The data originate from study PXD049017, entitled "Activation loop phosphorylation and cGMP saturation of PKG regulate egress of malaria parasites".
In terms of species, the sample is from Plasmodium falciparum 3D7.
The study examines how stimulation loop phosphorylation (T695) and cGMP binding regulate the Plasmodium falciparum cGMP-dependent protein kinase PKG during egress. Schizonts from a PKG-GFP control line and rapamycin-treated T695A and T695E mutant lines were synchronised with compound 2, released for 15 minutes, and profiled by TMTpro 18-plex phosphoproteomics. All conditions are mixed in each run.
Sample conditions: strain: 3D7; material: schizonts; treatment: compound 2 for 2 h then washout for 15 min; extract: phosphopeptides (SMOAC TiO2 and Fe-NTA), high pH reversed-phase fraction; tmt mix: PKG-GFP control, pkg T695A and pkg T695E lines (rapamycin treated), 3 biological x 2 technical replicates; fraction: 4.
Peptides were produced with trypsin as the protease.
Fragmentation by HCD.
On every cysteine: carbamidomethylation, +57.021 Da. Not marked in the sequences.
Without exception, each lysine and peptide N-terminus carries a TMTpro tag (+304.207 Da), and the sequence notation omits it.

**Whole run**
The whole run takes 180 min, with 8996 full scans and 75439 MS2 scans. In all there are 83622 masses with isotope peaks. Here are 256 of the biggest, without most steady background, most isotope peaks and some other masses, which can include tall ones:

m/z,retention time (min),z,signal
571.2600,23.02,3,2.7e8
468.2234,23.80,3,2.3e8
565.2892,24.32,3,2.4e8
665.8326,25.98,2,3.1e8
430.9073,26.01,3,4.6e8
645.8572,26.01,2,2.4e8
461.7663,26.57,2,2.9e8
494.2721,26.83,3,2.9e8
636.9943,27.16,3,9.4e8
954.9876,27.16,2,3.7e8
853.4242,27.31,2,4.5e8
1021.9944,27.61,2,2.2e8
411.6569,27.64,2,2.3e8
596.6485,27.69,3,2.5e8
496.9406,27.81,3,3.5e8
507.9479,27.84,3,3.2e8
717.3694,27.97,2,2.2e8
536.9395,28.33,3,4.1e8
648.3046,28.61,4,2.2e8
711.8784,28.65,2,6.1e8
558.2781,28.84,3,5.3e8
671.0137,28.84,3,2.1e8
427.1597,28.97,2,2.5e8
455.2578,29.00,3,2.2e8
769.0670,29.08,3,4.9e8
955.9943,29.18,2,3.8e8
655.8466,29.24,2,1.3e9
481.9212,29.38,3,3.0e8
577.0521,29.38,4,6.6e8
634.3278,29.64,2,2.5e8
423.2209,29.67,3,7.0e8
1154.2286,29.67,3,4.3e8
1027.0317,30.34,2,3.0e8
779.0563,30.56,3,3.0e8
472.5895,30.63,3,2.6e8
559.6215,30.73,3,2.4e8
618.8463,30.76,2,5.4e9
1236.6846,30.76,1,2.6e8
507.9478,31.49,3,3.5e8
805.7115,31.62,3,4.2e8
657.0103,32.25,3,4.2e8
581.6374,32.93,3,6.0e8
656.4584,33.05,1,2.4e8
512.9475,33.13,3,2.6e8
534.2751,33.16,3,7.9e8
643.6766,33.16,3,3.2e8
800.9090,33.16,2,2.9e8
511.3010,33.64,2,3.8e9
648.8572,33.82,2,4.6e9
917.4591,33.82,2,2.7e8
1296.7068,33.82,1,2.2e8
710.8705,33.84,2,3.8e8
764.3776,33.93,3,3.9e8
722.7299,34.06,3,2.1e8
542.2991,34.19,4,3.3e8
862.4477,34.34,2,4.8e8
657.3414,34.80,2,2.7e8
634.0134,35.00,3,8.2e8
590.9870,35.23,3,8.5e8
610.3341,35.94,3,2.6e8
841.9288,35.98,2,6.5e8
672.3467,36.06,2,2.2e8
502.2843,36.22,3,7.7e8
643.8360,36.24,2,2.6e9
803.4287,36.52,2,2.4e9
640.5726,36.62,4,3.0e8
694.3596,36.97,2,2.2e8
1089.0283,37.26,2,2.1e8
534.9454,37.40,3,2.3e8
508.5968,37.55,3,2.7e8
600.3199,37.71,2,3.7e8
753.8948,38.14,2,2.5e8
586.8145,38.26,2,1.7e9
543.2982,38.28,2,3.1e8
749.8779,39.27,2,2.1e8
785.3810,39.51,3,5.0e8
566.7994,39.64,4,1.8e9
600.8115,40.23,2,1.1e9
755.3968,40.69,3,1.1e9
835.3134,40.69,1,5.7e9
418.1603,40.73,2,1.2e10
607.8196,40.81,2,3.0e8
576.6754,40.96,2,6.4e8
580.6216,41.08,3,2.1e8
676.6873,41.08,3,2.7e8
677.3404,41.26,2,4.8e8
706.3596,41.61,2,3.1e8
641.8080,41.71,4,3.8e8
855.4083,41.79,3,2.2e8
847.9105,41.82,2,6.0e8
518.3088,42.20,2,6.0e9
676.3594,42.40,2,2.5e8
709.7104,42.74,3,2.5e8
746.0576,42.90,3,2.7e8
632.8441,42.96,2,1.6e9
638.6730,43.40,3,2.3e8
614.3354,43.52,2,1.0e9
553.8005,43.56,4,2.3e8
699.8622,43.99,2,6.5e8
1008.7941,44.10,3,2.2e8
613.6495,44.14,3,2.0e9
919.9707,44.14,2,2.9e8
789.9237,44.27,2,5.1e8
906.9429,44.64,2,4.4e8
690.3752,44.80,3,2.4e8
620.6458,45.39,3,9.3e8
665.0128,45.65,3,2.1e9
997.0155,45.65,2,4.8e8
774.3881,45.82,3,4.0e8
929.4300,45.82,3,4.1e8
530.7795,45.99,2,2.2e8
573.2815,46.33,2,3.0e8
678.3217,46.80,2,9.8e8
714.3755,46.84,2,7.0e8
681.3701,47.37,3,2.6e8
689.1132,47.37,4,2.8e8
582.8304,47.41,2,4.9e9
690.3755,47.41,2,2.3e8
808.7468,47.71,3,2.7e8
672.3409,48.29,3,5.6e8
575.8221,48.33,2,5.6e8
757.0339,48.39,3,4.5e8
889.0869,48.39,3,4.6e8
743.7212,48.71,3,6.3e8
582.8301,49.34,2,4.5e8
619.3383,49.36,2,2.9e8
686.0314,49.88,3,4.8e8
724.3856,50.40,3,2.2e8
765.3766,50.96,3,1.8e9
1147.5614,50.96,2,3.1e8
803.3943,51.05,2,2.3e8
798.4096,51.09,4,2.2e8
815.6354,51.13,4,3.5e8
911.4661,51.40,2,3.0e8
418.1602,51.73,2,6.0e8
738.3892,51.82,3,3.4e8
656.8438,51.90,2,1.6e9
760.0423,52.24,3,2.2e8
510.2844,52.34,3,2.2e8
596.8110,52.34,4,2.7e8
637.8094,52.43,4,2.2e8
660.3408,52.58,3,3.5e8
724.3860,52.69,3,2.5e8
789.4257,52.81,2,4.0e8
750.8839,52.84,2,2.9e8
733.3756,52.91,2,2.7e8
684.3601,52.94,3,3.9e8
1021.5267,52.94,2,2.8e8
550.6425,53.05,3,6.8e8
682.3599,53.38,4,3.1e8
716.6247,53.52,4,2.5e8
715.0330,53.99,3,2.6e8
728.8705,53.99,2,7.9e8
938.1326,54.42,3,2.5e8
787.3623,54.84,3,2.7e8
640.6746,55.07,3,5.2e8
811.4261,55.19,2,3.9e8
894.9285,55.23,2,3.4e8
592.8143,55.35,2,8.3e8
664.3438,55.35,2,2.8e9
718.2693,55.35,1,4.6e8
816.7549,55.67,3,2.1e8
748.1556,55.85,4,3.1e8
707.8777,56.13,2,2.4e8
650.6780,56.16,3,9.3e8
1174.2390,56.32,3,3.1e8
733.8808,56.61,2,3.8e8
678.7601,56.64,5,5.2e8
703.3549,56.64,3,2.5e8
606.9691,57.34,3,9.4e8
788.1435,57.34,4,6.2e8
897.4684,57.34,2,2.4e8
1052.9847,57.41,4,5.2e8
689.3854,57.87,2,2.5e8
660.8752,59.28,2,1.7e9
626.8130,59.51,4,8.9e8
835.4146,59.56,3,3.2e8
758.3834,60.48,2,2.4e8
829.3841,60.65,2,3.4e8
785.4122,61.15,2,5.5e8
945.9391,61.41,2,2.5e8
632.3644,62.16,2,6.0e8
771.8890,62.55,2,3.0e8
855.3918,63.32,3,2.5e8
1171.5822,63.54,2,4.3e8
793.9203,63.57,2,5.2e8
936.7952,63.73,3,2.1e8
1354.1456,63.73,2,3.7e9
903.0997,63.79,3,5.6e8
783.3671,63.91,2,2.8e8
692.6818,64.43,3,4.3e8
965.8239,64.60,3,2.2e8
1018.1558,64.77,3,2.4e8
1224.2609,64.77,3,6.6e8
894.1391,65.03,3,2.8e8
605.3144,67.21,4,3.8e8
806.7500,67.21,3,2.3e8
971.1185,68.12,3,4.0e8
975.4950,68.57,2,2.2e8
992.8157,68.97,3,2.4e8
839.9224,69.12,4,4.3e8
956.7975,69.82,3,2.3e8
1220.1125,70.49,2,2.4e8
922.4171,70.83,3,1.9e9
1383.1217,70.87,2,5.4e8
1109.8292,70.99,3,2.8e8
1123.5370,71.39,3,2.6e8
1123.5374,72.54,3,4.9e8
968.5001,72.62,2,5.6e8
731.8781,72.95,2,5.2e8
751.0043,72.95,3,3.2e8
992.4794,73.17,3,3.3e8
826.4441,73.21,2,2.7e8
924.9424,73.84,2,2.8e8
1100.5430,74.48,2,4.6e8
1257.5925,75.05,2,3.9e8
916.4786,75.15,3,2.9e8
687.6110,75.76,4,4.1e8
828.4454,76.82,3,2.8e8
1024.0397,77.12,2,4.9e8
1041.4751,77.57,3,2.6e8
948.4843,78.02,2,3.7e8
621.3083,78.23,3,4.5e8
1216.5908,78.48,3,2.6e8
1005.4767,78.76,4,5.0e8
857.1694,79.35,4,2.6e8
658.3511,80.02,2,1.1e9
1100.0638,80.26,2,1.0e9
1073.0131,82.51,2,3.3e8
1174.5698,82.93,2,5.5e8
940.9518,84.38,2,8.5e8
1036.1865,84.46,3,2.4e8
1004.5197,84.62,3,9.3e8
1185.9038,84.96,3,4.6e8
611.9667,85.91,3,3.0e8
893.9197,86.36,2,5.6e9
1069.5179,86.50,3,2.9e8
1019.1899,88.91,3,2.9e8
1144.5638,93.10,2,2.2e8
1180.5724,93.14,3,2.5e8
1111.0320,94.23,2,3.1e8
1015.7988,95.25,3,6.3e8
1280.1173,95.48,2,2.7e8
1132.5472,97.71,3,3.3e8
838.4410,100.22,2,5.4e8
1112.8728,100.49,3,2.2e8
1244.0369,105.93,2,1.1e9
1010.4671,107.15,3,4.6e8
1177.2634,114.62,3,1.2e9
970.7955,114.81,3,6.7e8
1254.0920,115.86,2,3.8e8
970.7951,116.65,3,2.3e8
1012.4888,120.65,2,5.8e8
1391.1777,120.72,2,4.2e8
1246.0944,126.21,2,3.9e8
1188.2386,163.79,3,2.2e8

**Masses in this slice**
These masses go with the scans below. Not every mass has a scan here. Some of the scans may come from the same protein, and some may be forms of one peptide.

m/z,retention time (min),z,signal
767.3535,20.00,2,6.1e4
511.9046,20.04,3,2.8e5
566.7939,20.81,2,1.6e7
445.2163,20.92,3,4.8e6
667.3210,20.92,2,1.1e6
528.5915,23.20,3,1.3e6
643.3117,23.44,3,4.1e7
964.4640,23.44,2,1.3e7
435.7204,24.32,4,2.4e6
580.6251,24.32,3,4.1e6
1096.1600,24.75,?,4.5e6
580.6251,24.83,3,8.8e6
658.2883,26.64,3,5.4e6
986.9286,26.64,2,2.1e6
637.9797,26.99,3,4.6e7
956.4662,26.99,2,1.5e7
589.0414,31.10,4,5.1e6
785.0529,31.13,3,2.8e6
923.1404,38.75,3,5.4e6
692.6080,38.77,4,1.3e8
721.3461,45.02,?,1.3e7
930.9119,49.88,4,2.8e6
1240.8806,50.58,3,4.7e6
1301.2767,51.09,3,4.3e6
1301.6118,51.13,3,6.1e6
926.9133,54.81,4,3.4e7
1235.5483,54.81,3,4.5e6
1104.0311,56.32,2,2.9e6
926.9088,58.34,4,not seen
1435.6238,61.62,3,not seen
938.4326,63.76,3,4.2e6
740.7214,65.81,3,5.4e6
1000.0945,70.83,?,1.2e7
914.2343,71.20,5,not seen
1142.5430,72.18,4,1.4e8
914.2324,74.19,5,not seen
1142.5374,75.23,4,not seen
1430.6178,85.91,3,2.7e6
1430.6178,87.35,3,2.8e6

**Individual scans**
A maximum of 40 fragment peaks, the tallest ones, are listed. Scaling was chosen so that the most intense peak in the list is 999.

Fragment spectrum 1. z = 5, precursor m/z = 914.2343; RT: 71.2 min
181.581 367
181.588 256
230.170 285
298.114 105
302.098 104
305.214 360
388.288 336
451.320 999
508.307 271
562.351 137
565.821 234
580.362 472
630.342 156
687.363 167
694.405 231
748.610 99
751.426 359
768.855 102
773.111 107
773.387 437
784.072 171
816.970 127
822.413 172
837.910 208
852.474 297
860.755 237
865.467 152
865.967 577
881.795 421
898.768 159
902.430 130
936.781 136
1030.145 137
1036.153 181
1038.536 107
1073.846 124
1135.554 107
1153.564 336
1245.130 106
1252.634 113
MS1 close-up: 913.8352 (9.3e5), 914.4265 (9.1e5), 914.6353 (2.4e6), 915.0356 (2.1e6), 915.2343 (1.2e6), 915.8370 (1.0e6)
Annotated peaks:
mz,ion
451.32,y1 +K
580.36,y2 +E
694.41,y3 +N
751.43,y4 +G
852.47,y5 +T
1038.54,y7 +GE
508.31,b3++ +KYD
565.82,b4++ +D
630.34,b5++ +E
687.36,b6++ +N
773.39,b8++ +GD
837.91,b9++ +E
902.43,b10++ +E
784.07,b12+++ +NK
822.41,b13+++ +D
860.76,b14+++ +D
898.77,b15+++ +N
936.78,b16+++ +N
562.35,y2-H2O
1135.55,y8-NH3
302.10,int. GDE
305.21,tag ion
Leading candidate: KYDDENGDEENKDDNNS(ph)NNIVNGETGNEK
Reliability: high, 99%
Also possible: nothing close

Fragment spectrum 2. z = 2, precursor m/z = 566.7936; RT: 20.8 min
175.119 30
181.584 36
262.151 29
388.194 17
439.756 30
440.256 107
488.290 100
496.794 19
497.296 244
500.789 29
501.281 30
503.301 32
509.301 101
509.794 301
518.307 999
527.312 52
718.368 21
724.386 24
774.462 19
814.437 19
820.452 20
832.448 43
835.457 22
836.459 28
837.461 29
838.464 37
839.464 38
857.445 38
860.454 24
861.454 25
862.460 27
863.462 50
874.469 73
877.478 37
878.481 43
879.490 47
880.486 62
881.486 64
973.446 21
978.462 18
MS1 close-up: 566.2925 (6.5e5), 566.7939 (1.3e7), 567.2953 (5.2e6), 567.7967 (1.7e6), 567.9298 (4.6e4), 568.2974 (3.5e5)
Annotated peaks:
mz,ion
175.12,y1 +R
262.15,y2 +S
388.19,y4-H3PO4
Leading candidate: VSRGS(ph)SR
Reliability: medium, 65%
Also possible: VS(ph)RGSSR [very low, 20%]
The site of the modification is ambiguous.

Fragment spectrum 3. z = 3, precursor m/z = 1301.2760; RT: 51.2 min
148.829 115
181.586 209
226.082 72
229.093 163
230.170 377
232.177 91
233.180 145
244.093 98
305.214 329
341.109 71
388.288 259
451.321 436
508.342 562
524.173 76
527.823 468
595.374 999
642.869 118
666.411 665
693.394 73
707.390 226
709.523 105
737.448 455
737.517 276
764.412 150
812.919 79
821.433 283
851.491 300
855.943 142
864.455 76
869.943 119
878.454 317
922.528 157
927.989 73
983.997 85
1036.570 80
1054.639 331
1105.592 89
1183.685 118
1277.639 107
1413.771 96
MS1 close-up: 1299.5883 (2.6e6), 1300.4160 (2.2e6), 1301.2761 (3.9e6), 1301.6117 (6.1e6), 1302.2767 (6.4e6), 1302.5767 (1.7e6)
Annotated peaks:
mz,ion
451.32,y1 +K
508.34,y2 +G
595.37,y3 +S
666.41,y4 +A
737.45,y5 +A
851.49,y6 +N
922.53,y7 +A
1036.57,y8 +N
737.52,b1 +K
1054.64,b4 +TTD
527.82,b4++
1183.69,b5 +E
642.87,b6++ +T
1413.77,b7 +E
707.39,b7++
764.41,b8++ +N
821.43,b9++ +N
878.45,b10++ +N
927.99,b11++ +V
1105.59,y9-H3PO4
1277.64,y11-H3PO4
812.92,b9-NH3++
869.94,b10-NH3++
984.00,b12-NH3++
709.52,a1
226.08,int. EN-H2O
229.09,int. NN
244.09,int. EN
305.21,tag ion
Leading candidate: KTTDETENNNVENNEAN(deam)GDS(ph)NANAASGK
Reliability: medium, 65%
Also possible: KTTDETENNNVENN(deam)EANGDS(ph)NANAASGK [very low, 10%]; KTTDETENNNVEN(deam)NEANGDS(ph)NANAASGK [very low, 10%]

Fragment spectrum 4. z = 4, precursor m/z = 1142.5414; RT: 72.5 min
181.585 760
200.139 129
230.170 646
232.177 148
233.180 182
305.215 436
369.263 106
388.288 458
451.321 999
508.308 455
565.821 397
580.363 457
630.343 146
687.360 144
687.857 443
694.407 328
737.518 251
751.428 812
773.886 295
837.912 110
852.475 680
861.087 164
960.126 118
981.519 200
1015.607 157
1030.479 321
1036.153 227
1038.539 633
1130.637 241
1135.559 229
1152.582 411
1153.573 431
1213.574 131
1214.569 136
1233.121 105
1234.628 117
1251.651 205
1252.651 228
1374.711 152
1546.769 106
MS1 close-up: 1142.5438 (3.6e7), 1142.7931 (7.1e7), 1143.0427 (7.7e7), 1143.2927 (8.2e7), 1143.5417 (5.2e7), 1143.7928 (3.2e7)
Same neutral mass as scan 1, at another charge. Recurring here: that scan's b6++, b9++, y1, y2, y3, y4, y5 and y7.
Annotated peaks:
mz,ion
451.32,y1 +K
580.36,y2 +E
694.41,y3 +N
751.43,y4 +G
852.48,y5 +T
981.52,y6 +E
1038.54,y7 +G
1152.58,y8 +N
1251.65,y9 +V
737.52,b1 +K
369.26,b1++
1015.61,b3 +YD
508.31,b3++
1130.64,b4 +D
565.82,b4++
630.34,b5++ +E
687.36,b6++ +N
837.91,b9++ +GDE
1233.12,b13++
1135.56,y8-NH3
1234.63,y9-NH3
305.22,tag ion
1252.65,y9 isotope
Leading candidate: KYDDENGDEENKDDNNS(ph)NNIVNGETGNEK
Reliability: high, 99%
Also possible: nothing close

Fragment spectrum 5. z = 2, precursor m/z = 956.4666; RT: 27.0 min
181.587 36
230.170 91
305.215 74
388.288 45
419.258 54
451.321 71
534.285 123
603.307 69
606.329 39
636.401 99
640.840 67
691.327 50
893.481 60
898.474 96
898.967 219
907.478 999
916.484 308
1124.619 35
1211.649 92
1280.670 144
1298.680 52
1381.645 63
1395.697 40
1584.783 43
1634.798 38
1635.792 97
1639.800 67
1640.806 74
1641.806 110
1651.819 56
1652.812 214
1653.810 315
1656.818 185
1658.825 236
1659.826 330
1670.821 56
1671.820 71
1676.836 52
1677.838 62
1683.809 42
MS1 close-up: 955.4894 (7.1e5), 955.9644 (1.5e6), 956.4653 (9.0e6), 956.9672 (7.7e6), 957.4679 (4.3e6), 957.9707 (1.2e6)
Annotated peaks:
mz,ion
451.32,y1 +K
636.40,y3 +GQ
1124.62,y7
1211.65,y8 +S
606.33,y8++
419.26,b1 +N
534.29,b2 +D
1280.67,y9-H3PO4
640.84,y9-H3PO4++
1395.70,y10-H3PO4
603.31,b3-H3PO4
907.48,prec-H3PO4++
305.22,tag ion
Leading candidate: NDS(ph)SSNMRGQK
Reliability: high, 99%
Also possible: nothing close

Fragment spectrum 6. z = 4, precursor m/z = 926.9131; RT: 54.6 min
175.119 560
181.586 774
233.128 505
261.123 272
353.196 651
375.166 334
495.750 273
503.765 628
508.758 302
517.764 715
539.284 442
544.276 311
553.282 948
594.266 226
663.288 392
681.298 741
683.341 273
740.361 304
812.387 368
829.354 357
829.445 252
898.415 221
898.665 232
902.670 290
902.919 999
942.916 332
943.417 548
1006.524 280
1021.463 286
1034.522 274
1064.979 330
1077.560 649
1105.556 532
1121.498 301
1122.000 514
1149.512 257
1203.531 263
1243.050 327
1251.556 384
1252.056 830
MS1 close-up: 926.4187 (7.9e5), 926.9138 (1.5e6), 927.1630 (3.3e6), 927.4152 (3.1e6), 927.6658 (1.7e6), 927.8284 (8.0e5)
Annotated peaks:
mz,ion
175.12,y1 +R
594.27,y5
681.30,y6 +S
353.20,b3++ +RED
1034.52,b6 +NNT
517.76,b6++
1105.56,b7 +A
553.28,b7++
683.34,b9++ +PY
740.36,b10++ +N
812.39,b12++ +SG
663.29,y6-H2O
829.35,y15-H3PO4++
942.92,y17-H3PO4++
1121.50,y21-H3PO4++
1251.56,y23-H3PO4++
508.76,b6-H2O++
544.28,b7-H2O++
1006.52,a6
1077.56,a7
233.13,int. PY-CO
261.12,int. PY
375.17,int. PYN
943.42,y17-H3PO4++ isotope
1122.00,y21-H3PO4++ isotope
1252.06,y23-H3PO4++ isotope
Leading candidate: REDNNTAPYNSGVNLSS(ph)SSNFRNDSSSNMR
Reliability: very low, 20%
Also possible: REDNNTAPYNSGVNLSSS(ph)SNFRNDSSSNMR [very low, 20%]; REDNNTAPYNSGVNLSSSS(ph)NFRNDSSSNMR [very low, 20%]; REDNNTAPYNSGVNLS(ph)SSSNFRNDSSSNMR [very low, 15%]
The site of the modification is ambiguous.

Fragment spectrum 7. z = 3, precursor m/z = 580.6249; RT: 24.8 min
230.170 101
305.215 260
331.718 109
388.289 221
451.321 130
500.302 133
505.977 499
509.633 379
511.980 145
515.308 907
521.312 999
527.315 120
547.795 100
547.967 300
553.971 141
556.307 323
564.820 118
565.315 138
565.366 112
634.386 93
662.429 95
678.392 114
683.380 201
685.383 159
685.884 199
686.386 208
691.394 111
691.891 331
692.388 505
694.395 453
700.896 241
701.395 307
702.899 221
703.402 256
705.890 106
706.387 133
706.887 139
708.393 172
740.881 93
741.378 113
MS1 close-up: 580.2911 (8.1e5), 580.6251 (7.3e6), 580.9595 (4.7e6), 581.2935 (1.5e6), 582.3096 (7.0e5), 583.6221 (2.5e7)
Annotated peaks:
mz,ion
451.32,y1 +K
565.37,y2 +N
634.39,y3-H3PO4
547.97,prec-H3PO4+++
305.22,tag ion
Leading candidate: RS(ph)RSHS(ph)NK
Reliability: low, 45%
Also possible: RSRS(ph)HS(ph)NK [very low, 30%]; RS(ph)RS(ph)HSNK [very low, 15%]
The site of the modification is ambiguous.

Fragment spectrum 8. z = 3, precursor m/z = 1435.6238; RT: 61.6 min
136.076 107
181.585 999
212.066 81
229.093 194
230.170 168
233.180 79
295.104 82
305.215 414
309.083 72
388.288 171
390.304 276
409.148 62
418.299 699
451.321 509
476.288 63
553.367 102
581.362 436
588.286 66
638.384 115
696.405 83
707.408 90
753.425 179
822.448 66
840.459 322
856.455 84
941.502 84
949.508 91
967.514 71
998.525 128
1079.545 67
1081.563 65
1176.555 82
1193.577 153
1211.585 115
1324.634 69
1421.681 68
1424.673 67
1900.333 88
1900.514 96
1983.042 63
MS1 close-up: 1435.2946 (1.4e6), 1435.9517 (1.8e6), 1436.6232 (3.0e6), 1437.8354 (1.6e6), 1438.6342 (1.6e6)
Annotated peaks:
mz,ion
451.32,y1 +K
696.41,y3 +NM
753.43,y4 +G
840.46,y5 +S
941.50,y6 +T
998.53,y7 +G
418.30,b1 +L
581.36,b2 +Y
638.38,b3 +G
967.51,b6 +SNQ
1211.59,b8 +ED
1081.56,y8-CH4SO
707.41,b4-H2O
949.51,b6-H2O
1193.58,b8-H2O
390.30,a1
553.37,a2
229.09,int. NN
136.08,imm(Y)
305.22,tag ion
Leading candidate: LYGSNQEDET(ph)STNNNM(ox)NNNYVNNEM(ox)GTSGNMK
Reliability: very low, 25%
Also possible: LYGS(ph)NQEDETSTNNNM(ox)NNNYVNNEM(ox)GTSGNMK [very low, 25%]; LYGSNQEDETS(ph)TNNNM(ox)NNNYVNNEM(ox)GTSGNMK [very low, 25%]; LYGSNQEDETST(ph)NNNM(ox)NNNYVNNEM(ox)GTSGNMK [very low, 10%]
The site of the modification is ambiguous.

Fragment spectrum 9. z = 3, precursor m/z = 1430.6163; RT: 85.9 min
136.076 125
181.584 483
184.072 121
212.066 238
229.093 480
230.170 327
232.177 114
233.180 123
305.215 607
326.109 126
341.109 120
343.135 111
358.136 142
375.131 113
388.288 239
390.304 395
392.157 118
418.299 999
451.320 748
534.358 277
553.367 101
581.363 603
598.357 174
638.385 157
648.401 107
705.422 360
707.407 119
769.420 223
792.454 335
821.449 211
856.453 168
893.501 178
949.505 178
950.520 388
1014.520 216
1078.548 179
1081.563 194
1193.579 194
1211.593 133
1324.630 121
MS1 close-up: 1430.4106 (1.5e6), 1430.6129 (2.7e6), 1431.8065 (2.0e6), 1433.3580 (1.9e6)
Annotated peaks:
mz,ion
451.32,y1 +K
598.36,y2 +M(ox)
769.42,y4 +GN
856.45,y5 +S
1014.52,y7 +GT
418.30,b1 +L
581.36,b2 +Y
638.39,b3 +G
534.36,y2-CH4SO
648.40,y3-CH4SO
705.42,y4-CH4SO
792.45,y5-CH4SO
893.50,y6-CH4SO
950.52,y7-CH4SO
1081.56,y8-CH4SO
707.41,b4-H3PO4
821.45,b5-H3PO4
949.51,b6-H3PO4
1078.55,b7-H3PO4
1193.58,b8-H3PO4
390.30,a1
553.37,a2
229.09,int. NN
343.14,int. NNN
358.14,int. NNE
375.13,int. NEM
392.16,int. NNY
136.08,imm(Y)
305.22,tag ion
Leading candidate: LYGS(ph)NQEDETSTNNNMNNNYVNNEMGTSGNM(ox)K with an M+1 precursor
Reliability: fairly high, 90%
Also possible: nothing close

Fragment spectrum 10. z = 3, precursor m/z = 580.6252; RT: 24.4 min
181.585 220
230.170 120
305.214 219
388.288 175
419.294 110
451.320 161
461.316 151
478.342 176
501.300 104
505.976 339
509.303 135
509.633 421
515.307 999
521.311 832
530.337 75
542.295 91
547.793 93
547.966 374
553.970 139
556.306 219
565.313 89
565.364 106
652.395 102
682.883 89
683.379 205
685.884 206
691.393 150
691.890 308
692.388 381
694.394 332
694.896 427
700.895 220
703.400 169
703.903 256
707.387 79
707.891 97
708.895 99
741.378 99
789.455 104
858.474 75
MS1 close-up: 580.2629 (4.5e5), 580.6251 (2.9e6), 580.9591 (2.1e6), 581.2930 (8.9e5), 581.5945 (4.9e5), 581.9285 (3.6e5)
Annotated peaks:
mz,ion
451.32,y1 +K
565.36,y2 +N
652.40,y3 +S
789.46,y4 +H
461.32,b1 +R
858.47,y5-H3PO4
530.34,b2-H3PO4
547.97,prec-H3PO4+++
305.21,tag ion
Leading candidate: RS(ph)RS(ph)HSNK
Reliability: fairly high, 90%
Also possible: nothing close

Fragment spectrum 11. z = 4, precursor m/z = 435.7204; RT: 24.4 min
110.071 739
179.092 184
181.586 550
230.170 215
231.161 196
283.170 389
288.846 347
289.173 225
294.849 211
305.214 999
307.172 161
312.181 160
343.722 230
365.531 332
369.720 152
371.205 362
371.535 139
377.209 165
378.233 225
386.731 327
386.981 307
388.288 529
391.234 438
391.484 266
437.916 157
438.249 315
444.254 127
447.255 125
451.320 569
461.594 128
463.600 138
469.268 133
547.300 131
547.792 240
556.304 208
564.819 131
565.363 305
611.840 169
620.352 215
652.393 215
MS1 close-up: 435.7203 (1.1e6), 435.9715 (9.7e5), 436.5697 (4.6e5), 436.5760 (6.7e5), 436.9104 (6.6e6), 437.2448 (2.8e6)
Same neutral mass as scan 10, in a different charge state and at about the same time. Shared peaks include that scan's y1, y2 and y3.
Annotated peaks:
mz,ion
451.32,y1 +K
565.36,y2 +N
652.39,y3 +S
231.16,b1++ +R
343.72,b3-H3PO4++
110.07,imm(H)
305.21,tag ion
Leading candidate: RS(ph)RS(ph)HSNK
Reliability: fairly high, 85%
Also possible: RS(ph)RSHS(ph)NK [very low, 10%]
The site of the modification is ambiguous.

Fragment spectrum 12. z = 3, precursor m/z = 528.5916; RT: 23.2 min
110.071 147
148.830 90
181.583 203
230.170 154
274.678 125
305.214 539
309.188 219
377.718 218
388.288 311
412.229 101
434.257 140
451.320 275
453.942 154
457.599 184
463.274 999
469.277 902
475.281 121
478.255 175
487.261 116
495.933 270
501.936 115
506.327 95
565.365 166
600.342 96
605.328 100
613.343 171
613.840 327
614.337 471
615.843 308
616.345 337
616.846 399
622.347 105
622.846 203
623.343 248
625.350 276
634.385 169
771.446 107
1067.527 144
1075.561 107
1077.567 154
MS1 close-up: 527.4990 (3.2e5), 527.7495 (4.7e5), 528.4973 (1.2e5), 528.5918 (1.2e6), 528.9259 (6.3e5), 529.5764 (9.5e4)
Annotated peaks:
mz,ion
451.32,y1 +K
565.37,y2 +N
274.68,b2++ +SR
634.39,y3-H3PO4
771.45,y4-H3PO4
309.19,b3-H3PO4++
377.72,b4-H3PO4++
495.93,prec-H3PO4+++
110.07,imm(H)
305.21,tag ion
Leading candidate: SRS(ph)HS(ph)NK
Reliability: medium, 75%
Also possible: S(ph)RSHS(ph)NK [very low, 25%]
The site of the modification is ambiguous.

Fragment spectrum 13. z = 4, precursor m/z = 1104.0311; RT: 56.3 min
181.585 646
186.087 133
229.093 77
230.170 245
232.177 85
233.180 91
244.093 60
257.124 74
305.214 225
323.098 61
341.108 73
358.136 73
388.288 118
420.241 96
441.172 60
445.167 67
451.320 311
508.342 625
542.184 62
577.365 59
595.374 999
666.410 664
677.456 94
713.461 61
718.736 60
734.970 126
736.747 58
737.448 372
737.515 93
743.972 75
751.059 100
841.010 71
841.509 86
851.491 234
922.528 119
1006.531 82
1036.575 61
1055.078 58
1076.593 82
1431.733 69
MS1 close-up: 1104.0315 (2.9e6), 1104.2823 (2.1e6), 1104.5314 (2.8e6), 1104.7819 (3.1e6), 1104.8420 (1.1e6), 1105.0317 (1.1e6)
Annotated peaks:
mz,ion
451.32,y1 +K
508.34,y2 +G
595.37,y3 +S
666.41,y4 +A
737.45,y5 +A
851.49,y6 +N
922.53,y7 +A
1036.58,y8 +N
737.52,b1 +K
577.37,y3-H2O
677.46,b4-H3PO4++
734.97,b5-H3PO4++
186.09,int. AN
229.09,int. NN
244.09,int. EN
257.12,int. ANA
358.14,int. ENN
305.21,tag ion
Leading candidate: KKT(ph)TDETENNNVENNEANGDS(ph)NANAASGK
Reliability: very low, 30%
Also possible: KKTT(ph)DETENNNVENNEANGDS(ph)NANAASGK [very low, 25%]; KKT(ph)TDET(ph)ENNNVENNEANGDSNANAASGK [very low, 20%]; KKTT(ph)DET(ph)ENNNVENNEANGDSNANAASGK [very low, 15%]
The site of the modification is ambiguous.

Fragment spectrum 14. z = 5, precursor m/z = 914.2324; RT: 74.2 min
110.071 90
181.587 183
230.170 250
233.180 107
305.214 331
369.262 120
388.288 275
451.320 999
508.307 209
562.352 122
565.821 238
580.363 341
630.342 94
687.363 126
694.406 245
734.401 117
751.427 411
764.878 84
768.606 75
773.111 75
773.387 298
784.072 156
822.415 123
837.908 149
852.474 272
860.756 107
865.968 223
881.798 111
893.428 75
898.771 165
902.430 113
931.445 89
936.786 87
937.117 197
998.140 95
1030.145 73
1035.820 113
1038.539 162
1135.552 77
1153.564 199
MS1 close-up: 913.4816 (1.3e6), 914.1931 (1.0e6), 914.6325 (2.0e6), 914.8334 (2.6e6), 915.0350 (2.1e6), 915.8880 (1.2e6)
Same precursor as scan 1, but 3 min later. The peaks in common include that scan's b15+++, b16+++, y1, y2, y3, y4, y5 and y7.
Annotated peaks:
mz,ion
451.32,y1 +K
580.36,y2 +E
694.41,y3 +N
751.43,y4 +G
852.47,y5 +T
1038.54,y7 +GE
369.26,b1++ +K
508.31,b3++ +YD
565.82,b4++ +D
630.34,b5++ +E
687.36,b6++ +N
773.39,b8++ +GD
837.91,b9++ +E
902.43,b10++ +E
784.07,b12+++ +NK
822.42,b13+++ +D
860.76,b14+++ +D
898.77,b15+++ +N
936.79,b16+++ +N
562.35,y2-H2O
734.40,y4-NH3
1135.55,y8-NH3
764.88,b8-NH3++
893.43,b10-H2O++
305.21,tag ion
937.12,b16+++ isotope
Leading candidate: KYDDENGDEENKDDNNS(ph)NNIVNGETGNEK
Reliability: high, 99%
Also possible: nothing close

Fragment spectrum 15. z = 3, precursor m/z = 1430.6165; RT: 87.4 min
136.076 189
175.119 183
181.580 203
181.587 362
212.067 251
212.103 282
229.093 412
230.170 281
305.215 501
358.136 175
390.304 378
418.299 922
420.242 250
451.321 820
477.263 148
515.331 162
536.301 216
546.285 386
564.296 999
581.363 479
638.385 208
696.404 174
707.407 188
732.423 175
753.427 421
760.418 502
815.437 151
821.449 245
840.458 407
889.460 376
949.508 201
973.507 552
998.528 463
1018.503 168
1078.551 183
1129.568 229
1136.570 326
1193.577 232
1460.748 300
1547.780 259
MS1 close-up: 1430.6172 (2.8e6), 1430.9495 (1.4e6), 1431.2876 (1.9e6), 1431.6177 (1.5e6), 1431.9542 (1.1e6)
Annotated peaks:
mz,ion
451.32,y1 +K
696.40,y3 +NM
753.43,y4 +G
840.46,y5 +S
998.53,y7 +GT
1129.57,y8 +M
418.30,b1 +L
581.36,b2 +Y
638.39,b3 +G
707.41,b4-H3PO4
821.45,b5-H3PO4
949.51,b6-H3PO4
1078.55,b7-H3PO4
1193.58,b8-H3PO4
390.30,a1
229.09,int. NN
358.14,int. NNE
136.08,imm(Y)
305.22,tag ion
Leading candidate: LYGS(ph)NQEDETSTNNNM(ox)NNNYVNNEMGTSGNMK with an M+1 precursor
Reliability: fairly high, 90%
Also possible: nothing close

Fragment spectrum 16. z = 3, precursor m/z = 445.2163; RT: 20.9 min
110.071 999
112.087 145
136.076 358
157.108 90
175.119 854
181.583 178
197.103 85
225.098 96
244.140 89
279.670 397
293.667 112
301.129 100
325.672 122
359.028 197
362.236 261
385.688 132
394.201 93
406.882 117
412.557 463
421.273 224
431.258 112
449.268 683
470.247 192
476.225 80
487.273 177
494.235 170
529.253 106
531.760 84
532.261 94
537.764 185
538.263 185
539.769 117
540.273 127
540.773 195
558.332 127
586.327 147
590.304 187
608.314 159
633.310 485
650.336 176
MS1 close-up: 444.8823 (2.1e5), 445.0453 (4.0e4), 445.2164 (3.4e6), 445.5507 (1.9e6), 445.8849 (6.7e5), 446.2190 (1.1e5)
Annotated peaks:
mz,ion
175.12,y1 +R
362.24,b1 +G
449.27,b2 +S
586.33,b3 +H
293.67,b3++
157.11,y1-H2O
487.27,y4-H3PO4
244.14,y4-H3PO4++
650.34,y5-H3PO4
325.67,y5-H3PO4++
394.20,y6-H3PO4++
431.26,b2-H2O
421.27,a2
558.33,a3
412.56,prec-H3PO4+++
197.10,int. SH-CO
225.10,int. SH
301.13,int. HY
110.07,imm(H)
112.09,imm(R-NH3)
136.08,imm(Y)
Leading candidate: GSHYSS(ph)RR
Reliability: low, 45%
Also possible: GSHYS(ph)SRR [low, 45%]
The site of the modification is ambiguous.

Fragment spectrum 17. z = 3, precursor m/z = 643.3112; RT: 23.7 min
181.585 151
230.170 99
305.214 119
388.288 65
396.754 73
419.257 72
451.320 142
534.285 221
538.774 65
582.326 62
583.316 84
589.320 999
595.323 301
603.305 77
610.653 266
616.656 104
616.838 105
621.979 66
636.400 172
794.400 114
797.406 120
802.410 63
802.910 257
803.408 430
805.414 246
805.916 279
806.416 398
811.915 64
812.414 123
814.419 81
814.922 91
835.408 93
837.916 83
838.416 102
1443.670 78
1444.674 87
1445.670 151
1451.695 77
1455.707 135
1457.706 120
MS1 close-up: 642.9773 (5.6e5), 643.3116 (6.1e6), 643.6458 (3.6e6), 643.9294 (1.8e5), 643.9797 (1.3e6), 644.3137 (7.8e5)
Against scan 5, the neutral mass is about 15.99 Da heavier. The peaks in common include that scan's b1, b2, y1 and y3.
Annotated peaks:
mz,ion
451.32,y1 +K
636.40,y3 +GQ
396.75,y4++ +R
419.26,b1 +N
534.29,b2 +D
1445.67,y10-CH4SO
603.31,b3-H3PO4
610.65,prec-H3PO4+++
621.98,prec-CH4SO+++
305.21,tag ion
Leading candidate: NDS(ph)SSNM(ox)RGQK
Reliability: low, 60%
Also possible: NDSS(ph)SNM(ox)RGQK [very low, 20%]; NDSSS(ph)NM(ox)RGQK [very low, 15%]
The site of the modification is ambiguous.

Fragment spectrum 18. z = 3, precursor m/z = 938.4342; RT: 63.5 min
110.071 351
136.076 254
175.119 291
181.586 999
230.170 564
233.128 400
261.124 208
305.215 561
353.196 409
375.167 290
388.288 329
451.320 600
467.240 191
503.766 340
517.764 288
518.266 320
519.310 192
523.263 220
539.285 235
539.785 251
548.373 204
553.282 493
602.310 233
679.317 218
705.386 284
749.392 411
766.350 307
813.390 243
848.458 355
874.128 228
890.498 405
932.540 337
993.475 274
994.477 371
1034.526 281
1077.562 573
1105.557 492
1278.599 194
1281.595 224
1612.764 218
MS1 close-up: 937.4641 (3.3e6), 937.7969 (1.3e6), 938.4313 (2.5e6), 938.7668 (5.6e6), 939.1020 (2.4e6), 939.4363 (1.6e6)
Annotated peaks:
mz,ion
175.12,y1 +R
523.26,y4 +SNF
705.39,b3 +RED
353.20,b3++
467.24,b5++ +NN
1034.53,b6 +T
517.76,b6++
1105.56,b7 +A
553.28,b7++
679.32,y6-H3PO4
766.35,y7-H3PO4
993.48,y9-H3PO4
1077.56,a7
375.17,int. PYN
136.08,imm(Y)
305.22,tag ion
518.27,b6++ isotope
Leading candidate: REDNNTAPYNSGVNLSSS(ph)SNFR
Reliability: low, 60%
Also possible: REDNNTAPYNSGVNLSS(ph)SSNFR [very low, 20%]; REDNNTAPYNSGVNLS(ph)SSSNFR [very low, 5%]
The site of the modification is ambiguous.

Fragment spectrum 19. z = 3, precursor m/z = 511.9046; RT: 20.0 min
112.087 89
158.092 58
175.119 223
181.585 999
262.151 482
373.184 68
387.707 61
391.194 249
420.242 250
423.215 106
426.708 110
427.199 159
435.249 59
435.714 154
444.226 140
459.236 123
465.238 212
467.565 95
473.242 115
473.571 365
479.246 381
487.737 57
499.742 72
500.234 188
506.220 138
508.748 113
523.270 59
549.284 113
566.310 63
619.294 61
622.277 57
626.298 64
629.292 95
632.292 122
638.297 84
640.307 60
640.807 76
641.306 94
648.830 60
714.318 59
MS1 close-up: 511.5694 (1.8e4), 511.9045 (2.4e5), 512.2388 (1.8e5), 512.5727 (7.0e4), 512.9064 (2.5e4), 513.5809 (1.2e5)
Annotated peaks:
mz,ion
175.12,y1 +R
262.15,y2 +S
391.19,y3 +E
506.22,y4 +D
420.24,b1 +D
549.28,b2 +E
158.09,y1-NH3
373.18,y3-H2O
444.23,y7-H3PO4++
508.75,y8-H3PO4++
387.71,b4-H3PO4++
523.27,b6-H3PO4++
479.25,prec-H3PO4+++
112.09,imm(R-NH3)
Leading candidate: DES(ph)RRDESR
Reliability: high, 98%
Also possible: nothing close

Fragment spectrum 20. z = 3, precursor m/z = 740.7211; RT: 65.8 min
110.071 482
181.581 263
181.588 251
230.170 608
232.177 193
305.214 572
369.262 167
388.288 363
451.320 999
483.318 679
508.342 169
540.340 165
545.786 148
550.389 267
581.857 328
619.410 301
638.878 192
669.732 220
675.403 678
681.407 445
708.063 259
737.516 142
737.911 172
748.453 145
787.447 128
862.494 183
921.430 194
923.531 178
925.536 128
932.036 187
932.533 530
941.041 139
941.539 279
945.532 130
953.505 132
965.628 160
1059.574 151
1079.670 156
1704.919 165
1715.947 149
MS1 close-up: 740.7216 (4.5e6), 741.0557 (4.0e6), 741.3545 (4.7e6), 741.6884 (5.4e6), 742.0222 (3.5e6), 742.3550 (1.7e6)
Annotated peaks:
mz,ion
451.32,y1 +K
550.39,y2 +V
737.52,b1 +K
369.26,b1++
965.63,b3 +LD
483.32,b3++
1079.67,b4 +N
540.34,b4++
619.41,y3-H3PO4
748.45,y4-H3PO4
862.49,y5-H3PO4
581.86,b5-H3PO4++
638.88,b6-H3PO4++
708.06,prec-H3PO4+++
305.21,tag ion
Leading candidate: KLDNT(ph)NES(ph)VK
Reliability: high, 99%
Also possible: nothing close

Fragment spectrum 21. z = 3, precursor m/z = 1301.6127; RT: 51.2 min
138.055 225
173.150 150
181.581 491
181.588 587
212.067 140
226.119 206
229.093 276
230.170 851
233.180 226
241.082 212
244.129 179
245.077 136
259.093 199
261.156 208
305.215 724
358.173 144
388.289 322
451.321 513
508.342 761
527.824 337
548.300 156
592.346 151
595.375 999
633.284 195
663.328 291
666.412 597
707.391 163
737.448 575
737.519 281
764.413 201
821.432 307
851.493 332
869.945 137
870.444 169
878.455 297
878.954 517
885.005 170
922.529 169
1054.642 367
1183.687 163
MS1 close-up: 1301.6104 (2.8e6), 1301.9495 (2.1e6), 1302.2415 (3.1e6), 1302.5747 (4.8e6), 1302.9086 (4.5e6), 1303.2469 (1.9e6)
Annotated peaks:
mz,ion
451.32,y1 +K
508.34,y2 +G
595.38,y3 +S
666.41,y4 +A
737.45,y5 +A
851.49,y6 +N
922.53,y7 +A
737.52,b1 +K
1054.64,b4 +TTD
527.82,b4++
1183.69,b5 +E
592.35,b5++
707.39,b7++ +TE
764.41,b8++ +N
821.43,b9++ +N
878.46,b10++ +N
869.95,b10-NH3++
229.09,int. NN
245.08,int. DE
305.22,tag ion
870.44,b10-NH3++ isotope
878.95,b10++ isotope
Leading candidate: KTTDETENNNVENNEAN(deam)GDS(ph)NANAASGK with an M+1 precursor
Reliability: very low, 35%
Also possible: KTTDETENNNVENNEANGDS(ph)NANAASGK with an M+2 precursor [very low, 15%]; KTTDETENNNVENNEANGDS(ph)N(deam)ANAASGK with an M+1 precursor [very low, 10%]; KTTDETENNNVENN(deam)EANGDS(ph)NANAASGK with an M+1 precursor [very low, 10%]
Either deamidation, or the instrument picked a heavier isotope.

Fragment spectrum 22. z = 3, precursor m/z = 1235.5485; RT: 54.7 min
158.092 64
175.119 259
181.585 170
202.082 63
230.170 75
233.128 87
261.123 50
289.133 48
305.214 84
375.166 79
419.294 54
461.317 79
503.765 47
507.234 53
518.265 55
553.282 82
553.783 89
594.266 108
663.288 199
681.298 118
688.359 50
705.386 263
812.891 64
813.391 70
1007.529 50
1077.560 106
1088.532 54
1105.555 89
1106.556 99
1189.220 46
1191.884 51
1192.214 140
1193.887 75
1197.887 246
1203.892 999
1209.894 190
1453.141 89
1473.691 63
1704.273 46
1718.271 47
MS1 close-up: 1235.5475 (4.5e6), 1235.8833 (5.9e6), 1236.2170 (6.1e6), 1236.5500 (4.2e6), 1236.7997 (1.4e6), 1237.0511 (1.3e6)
Annotated peaks:
mz,ion
175.12,y1 +R
507.23,y4 +SNM
594.27,y5 +S
681.30,y6 +S
461.32,b1 +R
705.39,b3 +ED
1105.56,b7
553.28,b7++
158.09,y1-NH3
289.13,y2-NH3
663.29,y6-H2O
688.36,b3-NH3
1088.53,b7-NH3
1077.56,a7
375.17,int. PYN
305.21,tag ion
553.78,b7++ isotope
1106.56,b7 isotope
Leading candidate: REDNNTAPYNSGVNLSSSS(ph)NFRNDSSSNMR
Reliability: very low, 10%
Also possible: REDNNTAPYNSGVNLSS(ph)SSNFRNDSSSNMR [very low, 10%]; REDNNTAPYNSGVNLSSS(ph)SNFRNDSSSNMR [very low, 10%]; REDNNTAPYNSGVNLS(ph)SSSNFRNDSSSNMR [very low, 10%]
The site of the modification is ambiguous.

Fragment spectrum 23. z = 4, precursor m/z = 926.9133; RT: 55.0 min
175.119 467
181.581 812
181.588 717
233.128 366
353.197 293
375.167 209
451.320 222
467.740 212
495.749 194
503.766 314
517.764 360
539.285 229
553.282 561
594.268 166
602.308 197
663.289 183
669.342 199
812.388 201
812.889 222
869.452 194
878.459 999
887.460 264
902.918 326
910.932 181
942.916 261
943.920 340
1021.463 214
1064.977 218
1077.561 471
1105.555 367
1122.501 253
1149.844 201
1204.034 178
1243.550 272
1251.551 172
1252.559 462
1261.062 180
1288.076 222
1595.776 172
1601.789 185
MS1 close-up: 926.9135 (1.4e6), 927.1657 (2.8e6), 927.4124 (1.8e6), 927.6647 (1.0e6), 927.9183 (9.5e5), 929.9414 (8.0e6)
Annotated peaks:
mz,ion
175.12,y1 +R
594.27,y5
353.20,b3++ +RED
517.76,b6++ +NNT
1105.56,b7 +A
553.28,b7++
812.39,b12++
663.29,y6-H3PO4
942.92,y17-H3PO4++
1251.55,y23-H3PO4++
1077.56,a7
375.17,int. PYN
812.89,b12++ isotope
Leading candidate: REDNNTAPYNSGVNLSSSSNFRNDS(ph)SSNMR
Reliability: medium, 70%
Also possible: nothing close

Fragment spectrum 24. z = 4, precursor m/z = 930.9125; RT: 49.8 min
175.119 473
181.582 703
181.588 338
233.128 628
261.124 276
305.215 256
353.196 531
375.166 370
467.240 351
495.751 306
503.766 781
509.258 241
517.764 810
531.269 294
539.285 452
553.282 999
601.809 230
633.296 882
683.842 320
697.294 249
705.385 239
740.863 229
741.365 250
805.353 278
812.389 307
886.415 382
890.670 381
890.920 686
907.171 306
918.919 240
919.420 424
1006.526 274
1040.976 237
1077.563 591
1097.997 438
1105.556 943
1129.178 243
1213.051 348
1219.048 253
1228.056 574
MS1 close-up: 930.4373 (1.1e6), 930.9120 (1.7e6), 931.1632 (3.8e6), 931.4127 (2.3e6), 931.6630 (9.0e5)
Annotated peaks:
mz,ion
175.12,y1 +R
697.29,y6
705.39,b3 +RED
353.20,b3++
467.24,b5++ +NN
517.76,b6++ +T
1105.56,b7 +A
553.28,b7++
601.81,b8++ +P
812.39,b12++
633.30,y6-CH4SO
1077.56,a7
375.17,int. PYN
305.22,tag ion
Leading candidate: REDNNTAPYNSGVNLS(ph)SSSNFRNDSSSNM(ox)R
Reliability: very low, 20%
Also possible: REDNNTAPYNSGVNLSS(ph)SSNFRNDSSSNM(ox)R [very low, 20%]; REDNNTAPYNSGVNLSSS(ph)SNFRNDSSSNM(ox)R [very low, 20%]; REDNNTAPYNSGVNLSSSS(ph)NFRNDSSSNM(ox)R [very low, 20%]
The site of the modification is ambiguous.

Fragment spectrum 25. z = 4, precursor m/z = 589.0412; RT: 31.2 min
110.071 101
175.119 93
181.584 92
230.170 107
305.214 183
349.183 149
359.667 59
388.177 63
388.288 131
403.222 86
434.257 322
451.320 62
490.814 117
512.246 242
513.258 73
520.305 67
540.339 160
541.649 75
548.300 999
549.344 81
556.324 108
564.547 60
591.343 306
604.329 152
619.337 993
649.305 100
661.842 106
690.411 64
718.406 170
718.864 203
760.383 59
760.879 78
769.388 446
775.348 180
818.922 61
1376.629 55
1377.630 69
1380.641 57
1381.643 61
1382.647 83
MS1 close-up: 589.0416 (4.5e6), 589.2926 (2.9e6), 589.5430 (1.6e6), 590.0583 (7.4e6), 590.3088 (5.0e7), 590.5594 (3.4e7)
Annotated peaks:
mz,ion
175.12,y1 +R
349.18,y3 +SS
512.25,y4 +Y
649.31,y5 +H
434.26,b1 +E
548.30,b2 +N
619.34,b3 +A
718.41,b4 +V
359.67,y6-H3PO4++
775.35,y7-H3PO4
388.18,y7-H3PO4++
604.33,y8-H3PO4++
661.84,y9-H3PO4++
718.86,y10-H3PO4++
769.39,y11-H3PO4++
818.92,y12-H3PO4++
520.31,a2
591.34,a3
690.41,a4
564.55,prec-H3PO4++++
110.07,imm(H)
305.21,tag ion
Leading candidate: ENAVTNDKGS(ph)HYSSR
Reliability: high, 99%
Also possible: nothing close

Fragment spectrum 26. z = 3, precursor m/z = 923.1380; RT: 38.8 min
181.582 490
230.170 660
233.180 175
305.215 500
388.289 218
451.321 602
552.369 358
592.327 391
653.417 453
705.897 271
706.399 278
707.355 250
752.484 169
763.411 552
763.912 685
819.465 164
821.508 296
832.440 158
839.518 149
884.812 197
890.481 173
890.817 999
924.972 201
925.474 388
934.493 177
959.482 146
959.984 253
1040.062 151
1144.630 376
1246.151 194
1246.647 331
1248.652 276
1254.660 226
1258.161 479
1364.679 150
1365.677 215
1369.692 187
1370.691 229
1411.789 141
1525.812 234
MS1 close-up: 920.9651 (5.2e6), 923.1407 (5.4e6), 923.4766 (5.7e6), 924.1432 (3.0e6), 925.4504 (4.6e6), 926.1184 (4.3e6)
Annotated peaks:
mz,ion
451.32,y1 +K
552.37,y2 +T
653.42,y3 +T
752.48,y4 +V
592.33,b3 +TAD
707.36,b4 +D
705.90,b7++ +RKD
1525.81,b8 +D
763.41,b8++
924.97,b11++ +HAD
821.51,y5-H3PO4
1144.63,y8-H3PO4
959.48,b12-H3PO4++
890.48,prec-H3PO4+++
819.47,int. DDRK
305.22,tag ion
706.40,b7++ isotope
763.91,b8++ isotope
925.47,b11++ isotope
959.98,b12-H3PO4++ isotope
Leading candidate: TADDRKDDHADS(ph)VTTK
Reliability: high, 99%
Also possible: nothing close

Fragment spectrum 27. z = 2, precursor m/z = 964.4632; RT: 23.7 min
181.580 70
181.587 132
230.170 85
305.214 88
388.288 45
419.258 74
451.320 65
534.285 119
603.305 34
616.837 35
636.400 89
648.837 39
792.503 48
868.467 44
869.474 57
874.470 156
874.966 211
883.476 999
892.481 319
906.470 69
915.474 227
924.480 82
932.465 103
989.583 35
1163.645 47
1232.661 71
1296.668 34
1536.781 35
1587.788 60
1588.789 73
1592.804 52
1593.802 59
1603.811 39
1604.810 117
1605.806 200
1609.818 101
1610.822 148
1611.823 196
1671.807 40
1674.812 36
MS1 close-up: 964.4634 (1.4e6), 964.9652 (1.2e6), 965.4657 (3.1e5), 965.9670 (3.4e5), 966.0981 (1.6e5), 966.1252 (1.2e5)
Relative to scan 5, the neutral mass is about 15.99 Da heavier. The peaks in common include that scan's b1, b2, y1 and y3.
Annotated peaks:
mz,ion
451.32,y1 +K
636.40,y3 +GQ
792.50,y4 +R
419.26,b1 +N
534.29,b2 +D
989.58,y6-CH4SO
1163.65,y8-CH4SO
1296.67,y9-H3PO4
648.84,y9-H3PO4++
603.31,b3-H3PO4
915.47,prec-H3PO4++
932.47,prec-CH4SO++
305.21,tag ion
Leading candidate: NDS(ph)SSNM(ox)RGQK
Reliability: low, 60%
Also possible: NDSS(ph)SNM(ox)RGQK [very low, 20%]; NDSSS(ph)NM(ox)RGQK [very low, 20%]
The site of the modification is ambiguous.

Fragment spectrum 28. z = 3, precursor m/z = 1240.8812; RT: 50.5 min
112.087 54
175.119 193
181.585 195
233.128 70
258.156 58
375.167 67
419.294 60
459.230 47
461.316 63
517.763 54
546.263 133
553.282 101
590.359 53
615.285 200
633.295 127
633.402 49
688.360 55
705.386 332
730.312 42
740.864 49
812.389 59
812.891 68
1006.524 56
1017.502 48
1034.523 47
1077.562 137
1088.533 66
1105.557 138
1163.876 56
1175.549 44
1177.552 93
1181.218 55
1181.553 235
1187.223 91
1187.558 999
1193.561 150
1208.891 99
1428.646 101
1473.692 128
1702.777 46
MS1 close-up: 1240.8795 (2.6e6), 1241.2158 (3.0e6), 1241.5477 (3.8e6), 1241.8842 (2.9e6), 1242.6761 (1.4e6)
Annotated peaks:
mz,ion
175.12,y1 +R
461.32,b1 +R
590.36,b2 +E
705.39,b3 +D
1034.52,b6 +NNT
517.76,b6++
1105.56,b7 +A
553.28,b7++
812.39,b12++
258.16,y2-CH4SO
688.36,b3-NH3
1017.50,b6-NH3
1088.53,b7-NH3
1006.52,a6
1077.56,a7
375.17,int. PYN
112.09,imm(R-NH3)
812.89,b12++ isotope
Leading candidate: REDNNTAPYNSGVNLSSSSNFRNDSSS(ph)NM(ox)R
Reliability: very low, 10%
Also possible: REDNNTAPYNSGVNLSSSSNFRNDSS(ph)SNM(ox)R [very low, 10%]; REDNNTAPYNSGVNLSSSSNFRNDS(ph)SSNM(ox)R [very low, 10%]; REDNNTAPYNSGVNLSSSS(ph)NFRNDSSSNM(ox)R [very low, 5%]
The site of the modification is ambiguous.

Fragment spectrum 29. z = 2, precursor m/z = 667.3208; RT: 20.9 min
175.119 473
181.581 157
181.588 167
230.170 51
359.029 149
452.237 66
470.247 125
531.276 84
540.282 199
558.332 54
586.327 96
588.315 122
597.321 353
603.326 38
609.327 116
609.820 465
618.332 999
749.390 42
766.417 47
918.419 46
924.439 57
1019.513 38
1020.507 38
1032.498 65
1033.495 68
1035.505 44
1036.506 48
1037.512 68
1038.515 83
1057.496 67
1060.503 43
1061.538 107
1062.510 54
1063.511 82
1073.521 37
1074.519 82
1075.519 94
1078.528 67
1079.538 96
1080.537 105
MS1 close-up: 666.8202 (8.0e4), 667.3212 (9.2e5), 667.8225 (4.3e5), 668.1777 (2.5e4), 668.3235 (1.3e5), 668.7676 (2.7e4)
Annotated peaks:
mz,ion
175.12,y1 +R
586.33,b3 +GSH
749.39,b4 +Y
1061.54,b7-H3PO4
531.28,b7-H3PO4++
558.33,a3
618.33,prec-H3PO4++
Leading candidate: GSHYS(ph)SRR
Reliability: low, 45%
Also possible: GSHYSS(ph)RR [low, 45%]
The site of the modification is ambiguous.

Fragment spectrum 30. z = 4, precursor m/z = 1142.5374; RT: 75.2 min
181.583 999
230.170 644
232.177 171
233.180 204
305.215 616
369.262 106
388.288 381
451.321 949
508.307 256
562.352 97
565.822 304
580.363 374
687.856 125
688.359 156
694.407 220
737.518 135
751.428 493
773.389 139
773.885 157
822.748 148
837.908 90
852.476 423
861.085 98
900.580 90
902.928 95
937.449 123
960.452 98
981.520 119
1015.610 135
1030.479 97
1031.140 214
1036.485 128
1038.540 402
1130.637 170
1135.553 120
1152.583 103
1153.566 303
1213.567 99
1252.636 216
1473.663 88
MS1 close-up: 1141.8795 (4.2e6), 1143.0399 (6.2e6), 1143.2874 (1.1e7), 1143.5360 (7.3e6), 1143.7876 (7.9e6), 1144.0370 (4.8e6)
The same neutral mass as scan 14, in a different charge state. Shared peaks include scan 14's b8++, b9++, y1, y2, y3, y4, y5 and y7.
Annotated peaks:
mz,ion
451.32,y1 +K
580.36,y2 +E
694.41,y3 +N
751.43,y4 +G
852.48,y5 +T
981.52,y6 +E
1038.54,y7 +G
1152.58,y8 +N
737.52,b1 +K
369.26,b1++
900.58,b2 +Y
1015.61,b3 +D
508.31,b3++
1130.64,b4 +D
565.82,b4++
773.39,b8++
837.91,b9++ +E
562.35,y2-H2O
1135.55,y8-NH3
305.22,tag ion
773.89,b8++ isotope
Leading candidate: KYDDENGDEENKDDNNS(ph)NNIVNGETGNEK
Reliability: fairly high, 90%
Also possible: nothing close

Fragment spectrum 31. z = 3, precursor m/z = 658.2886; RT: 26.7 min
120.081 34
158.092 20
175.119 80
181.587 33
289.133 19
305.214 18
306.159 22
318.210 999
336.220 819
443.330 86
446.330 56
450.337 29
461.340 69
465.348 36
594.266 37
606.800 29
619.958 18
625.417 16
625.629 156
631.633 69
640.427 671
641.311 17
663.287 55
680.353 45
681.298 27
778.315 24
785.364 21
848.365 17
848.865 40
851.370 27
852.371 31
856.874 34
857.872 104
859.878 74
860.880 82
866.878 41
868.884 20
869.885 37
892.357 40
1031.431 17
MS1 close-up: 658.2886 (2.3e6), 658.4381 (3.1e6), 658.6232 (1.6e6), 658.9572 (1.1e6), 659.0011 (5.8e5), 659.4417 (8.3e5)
Annotated peaks:
mz,ion
175.12,y1 +R
306.16,y2 +M
594.27,y5 +SSN
680.35,b4
606.80,b8++
158.09,y1-NH3
289.13,y2-NH3
663.29,y6-H3PO4
778.32,y7-H3PO4
892.36,y8-H3PO4
641.31,b9-H3PO4++
681.30,b9-H2O++
785.36,b12-H3PO4++
625.63,prec-H3PO4+++
120.08,imm(F)
305.21,tag ion
Leading candidate: SSSNFRNDS(ph)SSNMR
Reliability: high, 98%
Also possible: nothing close

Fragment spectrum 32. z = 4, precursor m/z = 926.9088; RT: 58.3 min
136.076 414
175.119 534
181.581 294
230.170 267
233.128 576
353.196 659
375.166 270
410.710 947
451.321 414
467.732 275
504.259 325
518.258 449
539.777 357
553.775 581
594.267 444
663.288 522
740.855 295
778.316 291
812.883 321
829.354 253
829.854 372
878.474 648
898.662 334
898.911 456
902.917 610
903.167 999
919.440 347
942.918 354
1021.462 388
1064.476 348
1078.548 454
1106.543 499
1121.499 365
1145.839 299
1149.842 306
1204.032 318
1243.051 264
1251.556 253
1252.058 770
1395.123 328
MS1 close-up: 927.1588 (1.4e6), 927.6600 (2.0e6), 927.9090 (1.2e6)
Annotated peaks:
mz,ion
175.12,y1 +R
594.27,y5
353.20,b3++ +RED
663.29,y6-H3PO4
778.32,y7-H3PO4
829.35,y15-H3PO4++
942.92,y17-H3PO4++
1064.48,y20-H3PO4++
1121.50,y21-H3PO4++
1251.56,y23-H3PO4++
375.17,int. PYN
136.08,imm(Y)
829.85,y15-H3PO4++ isotope
Leading candidate: REDNNTAPYNSGVNLSSSSNFRNDS(ph)SSNMR
Reliability: medium, 70%
Also possible: REDNNTAPYNSGVNLSSSSNFRNDSS(ph)SNMR [very low, 5%]; REDNNTAPYNSGVNLSSSSNFRNDSSS(ph)NMR [very low, 5%]
The site of the modification is ambiguous.

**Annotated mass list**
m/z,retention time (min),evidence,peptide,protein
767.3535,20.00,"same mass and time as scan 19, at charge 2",DES(ph)RRDESR,"RNA-binding protein, putative (Q8IIQ7)"
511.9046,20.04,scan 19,DES(ph)RRDESR,"RNA-binding protein, putative (Q8IIQ7)"
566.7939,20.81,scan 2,VSRGS(ph)SR (site uncertain),"RNA-binding protein, putative (Q8IIQ7)"
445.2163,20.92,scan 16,GSHYSS(ph)RR (site uncertain),"RNA-binding protein, putative (Q8IIQ7)"
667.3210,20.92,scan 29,GSHYS(ph)SRR (site uncertain),"RNA-binding protein, putative (Q8IIQ7)"
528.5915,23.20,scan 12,SRS(ph)HS(ph)NK (site uncertain),"RNA-binding protein, putative (Q8IIQ7)"
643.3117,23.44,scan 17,NDS(ph)SSNM(ox)RGQK (site uncertain),"RNA-binding protein, putative (Q8IIQ7)"
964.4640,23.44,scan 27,NDS(ph)SSNM(ox)RGQK (site uncertain),"RNA-binding protein, putative (Q8IIQ7)"
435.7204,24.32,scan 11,RS(ph)RS(ph)HSNK (site uncertain),"RNA-binding protein, putative (Q8IIQ7)"
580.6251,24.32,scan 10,RS(ph)RS(ph)HSNK,"RNA-binding protein, putative (Q8IIQ7)"
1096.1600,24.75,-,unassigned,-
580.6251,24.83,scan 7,RS(ph)RSHS(ph)NK (site uncertain),"RNA-binding protein, putative (Q8IIQ7)"
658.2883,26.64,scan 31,SSSNFRNDS(ph)SSNMR,"RNA-binding protein, putative (Q8IIQ7)"
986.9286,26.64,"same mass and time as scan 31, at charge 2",SSSNFRNDS(ph)SSNMR,"RNA-binding protein, putative (Q8IIQ7)"
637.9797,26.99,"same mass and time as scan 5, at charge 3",NDS(ph)SSNMRGQK,"RNA-binding protein, putative (Q8IIQ7)"
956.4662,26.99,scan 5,NDS(ph)SSNMRGQK,"RNA-binding protein, putative (Q8IIQ7)"
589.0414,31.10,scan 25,ENAVTNDKGS(ph)HYSSR,"RNA-binding protein, putative (Q8IIQ7)"
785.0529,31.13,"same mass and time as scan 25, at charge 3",ENAVTNDKGS(ph)HYSSR,"RNA-binding protein, putative (Q8IIQ7)"
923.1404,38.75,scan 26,TADDRKDDHADS(ph)VTTK,"RNA-binding protein, putative (Q8IIQ7)"
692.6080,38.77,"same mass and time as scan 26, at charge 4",TADDRKDDHADS(ph)VTTK,"RNA-binding protein, putative (Q8IIQ7)"
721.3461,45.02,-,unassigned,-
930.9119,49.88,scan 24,REDNNTAPYNSGVNLS(ph)SSSNFRNDSSSNM(ox)R (only a guess),"RNA-binding protein, putative (Q8IIQ7), if the peptide is right"
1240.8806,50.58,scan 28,REDNNTAPYNSGVNLSSSSNFRNDSSS(ph)NM(ox)R (only a guess),"RNA-binding protein, putative (Q8IIQ7), if the peptide is right"
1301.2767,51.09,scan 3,KTTDETENNNVENNEAN(deam)GDS(ph)NANAASGK (uncertain),"RNA-binding protein, putative (Q8IIQ7)"
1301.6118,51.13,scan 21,KTTDETENNNVENNEAN(deam)GDS(ph)NANAASGK with an M+1 precursor (only a guess),"RNA-binding protein, putative (Q8IIQ7), if the peptide is right"
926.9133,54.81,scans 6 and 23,REDNNTAPYNSGVNLSSSSNFRNDS(ph)SSNMR (uncertain),"RNA-binding protein, putative (Q8IIQ7), if the peptide is right"
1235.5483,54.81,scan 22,REDNNTAPYNSGVNLSSSS(ph)NFRNDSSSNMR (only a guess),"RNA-binding protein, putative (Q8IIQ7), if the peptide is right"
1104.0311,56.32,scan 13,KKT(ph)TDETENNNVENNEANGDS(ph)NANAASGK (site uncertain),"RNA-binding protein, putative (Q8IIQ7)"
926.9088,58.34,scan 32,REDNNTAPYNSGVNLSSSSNFRNDS(ph)SSNMR (site uncertain),"RNA-binding protein, putative (Q8IIQ7)"
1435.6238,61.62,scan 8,LYGSNQEDET(ph)STNNNM(ox)NNNYVNNEM(ox)GTSGNMK (site uncertain),"RNA-binding protein, putative (Q8IIQ7)"
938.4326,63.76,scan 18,REDNNTAPYNSGVNLSSS(ph)SNFR (site uncertain),"RNA-binding protein, putative (Q8IIQ7)"
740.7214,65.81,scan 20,KLDNT(ph)NES(ph)VK,"RNA-binding protein, putative (Q8IIQ7)"
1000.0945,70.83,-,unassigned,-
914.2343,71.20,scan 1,KYDDENGDEENKDDNNS(ph)NNIVNGETGNEK,"RNA-binding protein, putative (Q8IIQ7)"
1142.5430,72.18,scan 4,KYDDENGDEENKDDNNS(ph)NNIVNGETGNEK,"RNA-binding protein, putative (Q8IIQ7)"
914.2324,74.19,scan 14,KYDDENGDEENKDDNNS(ph)NNIVNGETGNEK,"RNA-binding protein, putative (Q8IIQ7)"
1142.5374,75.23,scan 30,KYDDENGDEENKDDNNS(ph)NNIVNGETGNEK,"RNA-binding protein, putative (Q8IIQ7)"
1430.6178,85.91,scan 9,LYGS(ph)NQEDETSTNNNMNNNYVNNEMGTSGNM(ox)K with an M+1 precursor,"RNA-binding protein, putative (Q8IIQ7)"
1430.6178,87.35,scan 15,LYGS(ph)NQEDETSTNNNM(ox)NNNYVNNEMGTSGNMK with an M+1 precursor,"RNA-binding protein, putative (Q8IIQ7)"

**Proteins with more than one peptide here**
- Scans 1, 2, 3, 4, 5, 7, 8, 9, 10, 11, 12, 13, 14, 15, 16, 17, 18, 19, 20, 25, 26, 27, 29, 30, 31 and 32: 16 peptides of RNA-binding protein, putative (PF3D7_1110400, Q8IIQ7). These scans cover residues 704-735, 788-820, 922-950, 962-971, 1019-1047, 1078-1107, 1171-1179 and 1246-1261 of its 1483 residues. Scans 6, 21, 22, 23, 24 and 28 may belong here too.